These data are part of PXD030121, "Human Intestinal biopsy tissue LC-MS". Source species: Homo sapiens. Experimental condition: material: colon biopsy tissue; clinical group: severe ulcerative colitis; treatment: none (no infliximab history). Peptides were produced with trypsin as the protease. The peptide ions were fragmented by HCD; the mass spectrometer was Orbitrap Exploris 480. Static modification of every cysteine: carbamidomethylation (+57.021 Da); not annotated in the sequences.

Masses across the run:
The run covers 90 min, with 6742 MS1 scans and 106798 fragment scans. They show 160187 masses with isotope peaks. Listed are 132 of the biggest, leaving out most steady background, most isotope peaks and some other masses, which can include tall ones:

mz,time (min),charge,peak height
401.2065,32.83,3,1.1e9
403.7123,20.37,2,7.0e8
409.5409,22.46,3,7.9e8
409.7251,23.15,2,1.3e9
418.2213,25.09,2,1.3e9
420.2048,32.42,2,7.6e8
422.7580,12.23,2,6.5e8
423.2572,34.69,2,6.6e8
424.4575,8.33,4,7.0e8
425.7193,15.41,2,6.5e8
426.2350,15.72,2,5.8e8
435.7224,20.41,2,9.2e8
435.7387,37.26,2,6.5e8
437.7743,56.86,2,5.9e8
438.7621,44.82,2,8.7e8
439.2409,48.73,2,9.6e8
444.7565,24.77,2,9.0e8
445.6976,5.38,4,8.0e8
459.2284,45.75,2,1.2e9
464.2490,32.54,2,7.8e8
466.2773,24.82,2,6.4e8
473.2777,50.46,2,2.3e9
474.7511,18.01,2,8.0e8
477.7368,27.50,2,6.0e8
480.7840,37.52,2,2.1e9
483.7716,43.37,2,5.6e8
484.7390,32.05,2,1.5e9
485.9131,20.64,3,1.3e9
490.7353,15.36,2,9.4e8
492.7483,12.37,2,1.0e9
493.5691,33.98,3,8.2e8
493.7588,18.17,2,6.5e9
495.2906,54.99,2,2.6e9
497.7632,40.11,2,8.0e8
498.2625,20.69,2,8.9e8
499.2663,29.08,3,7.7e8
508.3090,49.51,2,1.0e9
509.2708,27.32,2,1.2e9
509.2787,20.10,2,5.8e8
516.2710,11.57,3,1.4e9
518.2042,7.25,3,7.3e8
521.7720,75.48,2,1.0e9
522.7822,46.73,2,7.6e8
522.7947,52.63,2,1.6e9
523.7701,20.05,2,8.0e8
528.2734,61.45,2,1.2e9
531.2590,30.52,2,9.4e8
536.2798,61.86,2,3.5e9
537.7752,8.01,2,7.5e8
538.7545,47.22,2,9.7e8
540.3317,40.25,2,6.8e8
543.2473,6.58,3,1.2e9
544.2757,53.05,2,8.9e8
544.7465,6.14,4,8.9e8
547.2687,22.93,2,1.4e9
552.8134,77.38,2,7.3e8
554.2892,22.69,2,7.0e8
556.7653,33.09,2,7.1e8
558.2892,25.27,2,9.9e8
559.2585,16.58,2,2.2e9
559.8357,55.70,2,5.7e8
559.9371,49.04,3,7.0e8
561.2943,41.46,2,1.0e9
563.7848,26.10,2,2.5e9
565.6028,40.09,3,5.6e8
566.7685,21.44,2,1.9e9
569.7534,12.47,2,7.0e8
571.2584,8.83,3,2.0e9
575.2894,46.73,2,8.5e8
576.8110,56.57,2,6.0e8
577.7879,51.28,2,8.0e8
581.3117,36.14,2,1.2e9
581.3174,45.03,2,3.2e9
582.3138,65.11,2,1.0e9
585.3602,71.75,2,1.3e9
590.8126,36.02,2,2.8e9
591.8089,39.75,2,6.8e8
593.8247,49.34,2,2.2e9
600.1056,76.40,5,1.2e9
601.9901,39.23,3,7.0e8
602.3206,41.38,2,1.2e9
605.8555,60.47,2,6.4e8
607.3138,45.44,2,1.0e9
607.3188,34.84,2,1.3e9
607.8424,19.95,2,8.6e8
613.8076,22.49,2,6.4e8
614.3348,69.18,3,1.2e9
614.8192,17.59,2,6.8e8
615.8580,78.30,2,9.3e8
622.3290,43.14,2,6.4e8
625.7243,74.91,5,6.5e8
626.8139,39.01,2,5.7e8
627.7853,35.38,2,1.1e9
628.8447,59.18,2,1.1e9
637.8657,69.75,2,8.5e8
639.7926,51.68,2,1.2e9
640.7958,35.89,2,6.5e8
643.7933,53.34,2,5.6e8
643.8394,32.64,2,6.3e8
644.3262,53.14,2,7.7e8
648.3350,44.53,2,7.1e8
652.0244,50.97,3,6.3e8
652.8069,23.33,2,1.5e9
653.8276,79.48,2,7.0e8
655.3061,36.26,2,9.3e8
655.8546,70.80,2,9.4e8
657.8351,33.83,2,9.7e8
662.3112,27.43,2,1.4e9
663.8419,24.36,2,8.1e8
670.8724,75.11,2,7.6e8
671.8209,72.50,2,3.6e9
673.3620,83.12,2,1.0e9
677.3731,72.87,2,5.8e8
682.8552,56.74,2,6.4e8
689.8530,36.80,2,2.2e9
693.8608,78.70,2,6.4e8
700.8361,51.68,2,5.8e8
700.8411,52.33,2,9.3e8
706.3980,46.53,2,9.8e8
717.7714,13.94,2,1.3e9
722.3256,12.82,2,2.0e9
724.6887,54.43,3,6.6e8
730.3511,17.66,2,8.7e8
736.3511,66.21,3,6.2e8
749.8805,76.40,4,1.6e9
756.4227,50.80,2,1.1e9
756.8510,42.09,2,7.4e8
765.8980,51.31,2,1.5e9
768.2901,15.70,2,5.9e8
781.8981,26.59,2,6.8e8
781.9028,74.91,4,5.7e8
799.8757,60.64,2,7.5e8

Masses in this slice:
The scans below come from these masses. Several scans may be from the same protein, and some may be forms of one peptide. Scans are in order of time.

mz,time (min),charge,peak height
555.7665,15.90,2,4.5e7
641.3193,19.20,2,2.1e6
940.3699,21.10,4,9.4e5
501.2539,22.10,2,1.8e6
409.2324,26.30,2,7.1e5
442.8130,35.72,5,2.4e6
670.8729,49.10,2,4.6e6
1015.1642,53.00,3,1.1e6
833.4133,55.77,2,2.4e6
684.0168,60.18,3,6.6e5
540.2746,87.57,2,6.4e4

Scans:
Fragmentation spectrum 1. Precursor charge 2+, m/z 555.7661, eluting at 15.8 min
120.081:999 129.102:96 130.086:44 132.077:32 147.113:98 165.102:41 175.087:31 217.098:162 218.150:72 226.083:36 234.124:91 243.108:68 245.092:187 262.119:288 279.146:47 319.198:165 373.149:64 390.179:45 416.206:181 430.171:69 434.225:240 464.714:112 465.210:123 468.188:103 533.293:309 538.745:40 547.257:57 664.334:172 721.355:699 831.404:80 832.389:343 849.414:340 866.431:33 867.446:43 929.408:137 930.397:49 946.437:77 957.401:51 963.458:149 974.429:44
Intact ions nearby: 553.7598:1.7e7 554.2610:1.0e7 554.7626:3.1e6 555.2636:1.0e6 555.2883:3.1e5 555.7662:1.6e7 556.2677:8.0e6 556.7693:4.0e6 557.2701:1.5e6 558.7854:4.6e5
What it could be:
* FNQGMVDTAK (prob. 0.99)
Fragment ions: {"147.113": "y1", "218.150": "y2", "319.198": "y3", "434.225": "y4", "533.293": "y5", "664.334": "y6", "721.355": "y7", "849.414": "y8", "963.458": "y9", "262.119": "b2", "390.179": "b3", "129.102": "y1-H2O", "130.086": "y1-NH3", "831.404": "y8-H2O", "832.389": "y8-NH3", "946.437": "y9-NH3", "245.092": "b2-NH3", "373.149": "b3-NH3", "430.171": "b4-NH3", "234.124": "a2", "547.257": "p-NH3(2+)", "243.108": "int. NQ", "120.081": "imm. F"}

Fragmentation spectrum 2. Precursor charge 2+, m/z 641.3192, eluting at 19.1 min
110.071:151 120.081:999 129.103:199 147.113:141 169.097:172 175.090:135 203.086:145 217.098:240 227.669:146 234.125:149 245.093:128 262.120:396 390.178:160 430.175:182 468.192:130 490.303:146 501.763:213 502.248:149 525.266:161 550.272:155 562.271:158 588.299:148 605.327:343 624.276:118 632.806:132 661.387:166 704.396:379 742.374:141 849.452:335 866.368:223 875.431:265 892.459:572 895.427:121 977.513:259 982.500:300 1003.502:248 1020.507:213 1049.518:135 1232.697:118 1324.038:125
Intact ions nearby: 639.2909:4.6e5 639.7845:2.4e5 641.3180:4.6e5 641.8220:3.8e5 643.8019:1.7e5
Relative to scan 1, the neutral mass is about 171.11 Da heavier. The peaks in common include scan 1's b2, b3 and y1. Shifted by that mass: that scan's y3 to 490.303 (y4 here), y4 to 605.327 (y5 here), y5 to 704.396 (y6 here), y7 to 892.459 (y8 here).
What it could be:
* FNQGMVDTAK(+43.01)K (prob. 0.85)
Fragment ions: {"147.113": "y1", "490.303": "y4", "605.327": "y5", "704.396": "y6", "892.459": "y8", "262.120": "b2", "390.178": "b3", "129.103": "y1-H2O", "588.299": "y5-NH3", "875.431": "y8-NH3", "502.248": "y9-NH3(2+)", "245.093": "b2-NH3", "430.175": "b4-NH3", "234.125": "a2", "632.806": "p-NH3(2+)", "120.081": "imm. F"}

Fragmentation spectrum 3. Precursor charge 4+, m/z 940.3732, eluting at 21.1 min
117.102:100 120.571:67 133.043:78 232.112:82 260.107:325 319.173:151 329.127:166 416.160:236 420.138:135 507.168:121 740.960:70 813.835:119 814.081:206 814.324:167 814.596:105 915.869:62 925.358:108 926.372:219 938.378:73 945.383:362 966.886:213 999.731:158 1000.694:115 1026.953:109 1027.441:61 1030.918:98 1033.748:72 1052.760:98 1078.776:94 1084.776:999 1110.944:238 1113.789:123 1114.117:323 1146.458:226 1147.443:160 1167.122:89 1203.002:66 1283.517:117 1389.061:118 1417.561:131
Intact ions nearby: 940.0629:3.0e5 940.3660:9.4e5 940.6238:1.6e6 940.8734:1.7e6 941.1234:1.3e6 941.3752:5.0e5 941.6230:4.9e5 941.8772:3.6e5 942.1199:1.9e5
What it could be:
* VCCSPGTYGPDCLACQGGSQRPCSGNGHCSGDGSR (prob. 0.90)
Fragment ions: {"319.173": "y3", "938.378": "y18(2+)", "966.886": "y19(2+)", "1030.918": "y20(2+)", "1110.944": "y21(2+)", "740.960": "y21(3+)", "1146.458": "y22(2+)", "1203.002": "y23(2+)", "1389.061": "y26(2+)", "926.372": "y26(3+)", "1417.561": "y27(2+)", "945.383": "y27(3+)", "999.731": "y28(3+)", "1084.776": "y31(3+)", "1113.789": "y32(3+)", "1167.122": "y33(3+)", "260.107": "b2", "420.138": "b3", "507.168": "b4", "925.358": "b8", "1147.443": "b32(3+)", "232.112": "a2", "133.043": "imm. C(cam)", "1114.117": "y32(3+) iso1"}

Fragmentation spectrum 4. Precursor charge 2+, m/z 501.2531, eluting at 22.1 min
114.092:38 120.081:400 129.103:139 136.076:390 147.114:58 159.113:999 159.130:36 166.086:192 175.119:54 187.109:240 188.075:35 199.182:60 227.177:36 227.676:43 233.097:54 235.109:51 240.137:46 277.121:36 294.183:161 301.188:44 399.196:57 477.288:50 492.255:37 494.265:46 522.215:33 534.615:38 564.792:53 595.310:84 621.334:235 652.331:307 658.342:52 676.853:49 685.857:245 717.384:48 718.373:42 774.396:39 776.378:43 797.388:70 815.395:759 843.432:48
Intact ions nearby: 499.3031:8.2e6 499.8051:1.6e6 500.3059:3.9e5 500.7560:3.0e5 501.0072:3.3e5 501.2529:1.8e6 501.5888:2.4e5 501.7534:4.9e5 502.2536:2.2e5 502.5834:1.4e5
What it could be:
* SVYGTAEFK (prob. 0.99)
Fragment ions: {"147.114": "y1", "294.183": "y2", "494.265": "y4", "595.310": "y5", "652.331": "y6", "815.395": "y7", "187.109": "b2", "129.103": "y1-H2O", "797.388": "y7-H2O", "399.196": "y7-H2O(2+)", "159.113": "a2", "277.121": "int. EF", "120.081": "imm. F", "136.076": "imm. Y"}

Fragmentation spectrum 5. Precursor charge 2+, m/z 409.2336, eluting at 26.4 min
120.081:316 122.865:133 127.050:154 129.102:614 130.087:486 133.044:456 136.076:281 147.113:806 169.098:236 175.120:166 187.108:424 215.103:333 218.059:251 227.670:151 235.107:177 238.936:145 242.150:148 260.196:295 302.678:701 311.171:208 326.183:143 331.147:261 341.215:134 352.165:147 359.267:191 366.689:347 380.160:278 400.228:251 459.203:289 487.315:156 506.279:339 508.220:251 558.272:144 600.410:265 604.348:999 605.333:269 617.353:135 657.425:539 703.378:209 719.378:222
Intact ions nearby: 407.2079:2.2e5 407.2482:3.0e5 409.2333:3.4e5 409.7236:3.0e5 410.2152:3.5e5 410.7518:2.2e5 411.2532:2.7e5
What it could be:
* CGLQVLK (prob. 0.99)
Fragment ions: {"147.113": "y1", "260.196": "y2", "359.267": "y3", "600.410": "y5", "657.425": "y6", "218.059": "b2", "331.147": "b3", "459.203": "b4", "558.272": "b5", "129.102": "y1-H2O", "130.087": "y1-NH3", "133.044": "a1", "400.228": "p-H2O(2+)"}

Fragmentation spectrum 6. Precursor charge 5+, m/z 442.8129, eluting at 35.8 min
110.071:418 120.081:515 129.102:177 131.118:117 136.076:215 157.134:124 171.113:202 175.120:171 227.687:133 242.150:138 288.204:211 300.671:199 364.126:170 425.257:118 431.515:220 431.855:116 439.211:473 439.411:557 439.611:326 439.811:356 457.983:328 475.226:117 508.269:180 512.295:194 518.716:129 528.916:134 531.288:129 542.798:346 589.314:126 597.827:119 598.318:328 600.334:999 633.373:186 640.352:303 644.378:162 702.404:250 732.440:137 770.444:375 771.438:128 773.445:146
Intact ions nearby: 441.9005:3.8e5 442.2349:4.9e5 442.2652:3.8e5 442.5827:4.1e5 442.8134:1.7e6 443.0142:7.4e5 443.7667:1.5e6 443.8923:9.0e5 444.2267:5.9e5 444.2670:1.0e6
What it could be:
* EHDYRDEHLDFIQSHLR (prob. 0.90)
Fragment ions: {"175.120": "y1", "288.204": "y2", "425.257": "y3", "512.295": "y4", "640.352": "y5", "508.269": "y8(2+)", "364.126": "b3-H2O", "439.211": "p-H2O(5+)", "439.411": "p-NH3(5+)", "110.071": "imm. H", "120.081": "imm. F", "136.076": "imm. Y", "439.611": "p-NH3(5+) iso1", "439.811": "p-NH3(5+) iso2"}

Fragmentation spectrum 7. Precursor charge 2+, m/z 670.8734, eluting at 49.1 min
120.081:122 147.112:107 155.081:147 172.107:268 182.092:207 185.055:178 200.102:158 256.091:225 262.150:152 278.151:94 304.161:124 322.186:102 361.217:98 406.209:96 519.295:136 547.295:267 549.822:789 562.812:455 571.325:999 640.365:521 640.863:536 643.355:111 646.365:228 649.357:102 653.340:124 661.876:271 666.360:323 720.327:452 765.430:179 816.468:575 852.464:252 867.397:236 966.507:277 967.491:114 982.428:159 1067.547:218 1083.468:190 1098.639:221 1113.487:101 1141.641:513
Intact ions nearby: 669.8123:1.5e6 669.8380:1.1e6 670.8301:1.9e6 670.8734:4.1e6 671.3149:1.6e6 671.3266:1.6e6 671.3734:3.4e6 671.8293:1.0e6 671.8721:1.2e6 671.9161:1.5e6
What it could be:
* QAPGK(+43.01)GLVWVSR (prob. 0.85)
Fragment ions: {"262.150": "y2", "361.217": "y3", "547.295": "y4", "646.365": "y5", "816.468": "y7", "1141.641": "y10", "571.325": "y10(2+)", "200.102": "b2", "562.812": "y10-NH3(2+)", "182.092": "b2-H2O", "172.107": "a2", "155.081": "int. PG"}

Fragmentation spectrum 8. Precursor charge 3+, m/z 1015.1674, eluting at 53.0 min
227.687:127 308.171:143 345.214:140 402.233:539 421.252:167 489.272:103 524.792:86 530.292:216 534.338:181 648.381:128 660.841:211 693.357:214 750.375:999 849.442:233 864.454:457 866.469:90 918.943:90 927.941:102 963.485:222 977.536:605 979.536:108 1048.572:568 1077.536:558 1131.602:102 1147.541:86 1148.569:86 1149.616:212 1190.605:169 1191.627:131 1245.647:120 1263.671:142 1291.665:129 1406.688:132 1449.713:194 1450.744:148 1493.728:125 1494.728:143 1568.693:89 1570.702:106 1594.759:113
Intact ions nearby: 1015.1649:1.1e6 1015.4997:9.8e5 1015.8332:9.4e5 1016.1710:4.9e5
What it could be:
* HGIILNSEIATNGETSDTLNNVGYQGPTK (prob. 0.99)
Fragment ions: {"345.214": "y3", "402.233": "y4", "530.292": "y5", "693.357": "y6", "750.375": "y7", "849.442": "y8", "963.485": "y9", "1077.536": "y10", "1190.605": "y11", "1291.665": "y12", "1406.688": "y13", "1493.728": "y14", "1594.759": "y15", "308.171": "b3", "421.252": "b4", "534.338": "b5", "648.381": "b6", "864.454": "b8", "977.536": "b9", "489.272": "b9(2+)", "1048.572": "b10", "524.792": "b10(2+)", "1149.616": "b11", "1263.671": "b12", "660.841": "b13(2+)", "1449.713": "b14", "1131.602": "b11-H2O", "1245.647": "b12-H2O", "918.943": "b18-NH3(2+)", "1494.728": "y14 iso1"}

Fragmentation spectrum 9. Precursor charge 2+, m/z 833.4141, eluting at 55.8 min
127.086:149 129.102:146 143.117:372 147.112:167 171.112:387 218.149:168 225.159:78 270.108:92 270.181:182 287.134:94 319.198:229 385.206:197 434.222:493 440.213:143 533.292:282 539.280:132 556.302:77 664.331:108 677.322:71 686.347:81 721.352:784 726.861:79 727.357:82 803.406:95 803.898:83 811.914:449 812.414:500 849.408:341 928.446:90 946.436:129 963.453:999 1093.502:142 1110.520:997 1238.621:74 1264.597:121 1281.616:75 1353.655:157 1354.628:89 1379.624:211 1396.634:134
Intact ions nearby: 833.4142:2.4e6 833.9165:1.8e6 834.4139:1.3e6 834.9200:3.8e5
Against scan 1, this peptide measures about 555.30 Da heavier. The peaks in common include scan 1's y2, y3, y4, y5, y6, y7, y8 and y9.
What it could be:
* GLVDK(+43.01)FNQGMVDTAK (prob. 0.90)
Fragment ions: {"147.112": "y1", "218.149": "y2", "319.198": "y3", "434.222": "y4", "533.292": "y5", "664.331": "y6", "721.352": "y7", "849.408": "y8", "963.453": "y9", "1110.520": "y10", "1281.616": "y11", "1396.634": "y12", "171.112": "b2", "270.181": "b3", "385.206": "b4", "556.302": "b5", "129.102": "y1-H2O", "946.436": "y9-NH3", "1093.502": "y10-NH3", "1264.597": "y11-NH3", "1379.624": "y12-NH3", "539.280": "b5-NH3", "686.347": "b6-NH3", "928.446": "b8-NH3", "143.117": "a2", "287.134": "int. DK(+43.01)"}

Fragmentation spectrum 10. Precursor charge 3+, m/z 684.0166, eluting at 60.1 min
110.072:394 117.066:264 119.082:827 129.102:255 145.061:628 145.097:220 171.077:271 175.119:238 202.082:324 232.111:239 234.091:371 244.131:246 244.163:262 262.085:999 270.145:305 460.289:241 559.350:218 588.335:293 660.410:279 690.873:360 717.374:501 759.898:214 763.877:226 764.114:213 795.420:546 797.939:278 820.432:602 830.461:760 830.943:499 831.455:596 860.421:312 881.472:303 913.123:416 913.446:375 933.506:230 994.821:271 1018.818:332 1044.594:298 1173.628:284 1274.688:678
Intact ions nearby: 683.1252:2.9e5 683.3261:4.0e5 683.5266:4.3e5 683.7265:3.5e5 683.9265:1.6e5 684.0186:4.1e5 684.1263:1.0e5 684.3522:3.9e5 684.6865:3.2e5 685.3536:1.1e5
What it could be:
* SGGSTAAMITETIIETDKPK (prob. 0.99)
Fragment ions: {"244.163": "y2", "588.335": "y5", "717.374": "y6", "830.461": "y7", "1044.594": "y9", "1173.628": "y10", "1274.688": "y11", "759.898": "y13(2+)", "795.420": "y14(2+)", "830.943": "y15(2+)", "881.472": "y16(2+)", "145.061": "b2", "202.082": "b3", "129.102": "y1-H2O", "117.066": "a2", "244.131": "int. TAA"}

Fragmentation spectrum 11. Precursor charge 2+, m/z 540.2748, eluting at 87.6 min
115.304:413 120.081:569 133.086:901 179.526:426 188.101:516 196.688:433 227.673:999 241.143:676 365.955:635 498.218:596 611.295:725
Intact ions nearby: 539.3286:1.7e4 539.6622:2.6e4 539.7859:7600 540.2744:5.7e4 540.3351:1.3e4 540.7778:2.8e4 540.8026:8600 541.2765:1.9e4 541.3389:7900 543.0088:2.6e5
What it could be:
* WHSSLANHK (prob. 0.85)
Fragment ions: {"498.218": "b4", "611.295": "b5"}

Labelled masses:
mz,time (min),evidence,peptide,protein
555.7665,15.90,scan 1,FNQGMVDTAK,CRELD2
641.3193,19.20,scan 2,FNQGMVDTAK(+43.01)K,CRELD2
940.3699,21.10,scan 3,VCCSPGTYGPDCLACQGGSQRPCSGNGHCSGDGSR,CRELD2
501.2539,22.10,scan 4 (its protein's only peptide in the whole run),SVYGTAEFK,MISP3 (rests on one peptide)
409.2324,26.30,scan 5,CGLQVLK,PARP9
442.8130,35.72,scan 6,EHDYRDEHLDFIQSHLR,DYNC1LI2
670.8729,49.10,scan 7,QAPGK(+43.01)GLVWVSR,IGHV3-74
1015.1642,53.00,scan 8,HGIILNSEIATNGETSDTLNNVGYQGPTK,LRRFIP1
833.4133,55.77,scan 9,GLVDK(+43.01)FNQGMVDTAK,CRELD2
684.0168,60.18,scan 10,SGGSTAAMITETIIETDKPK,ARCN1
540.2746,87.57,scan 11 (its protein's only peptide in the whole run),WHSSLANHK,ZNF716 (rests on one peptide)

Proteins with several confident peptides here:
- Scans 1, 2, 3 and 9: 4 peptides of Protein disulfide isomerase CRELD2 (CRELD2, Q6UXH1). These scans cover residues 36-51 and 126-160 of its 353 residues.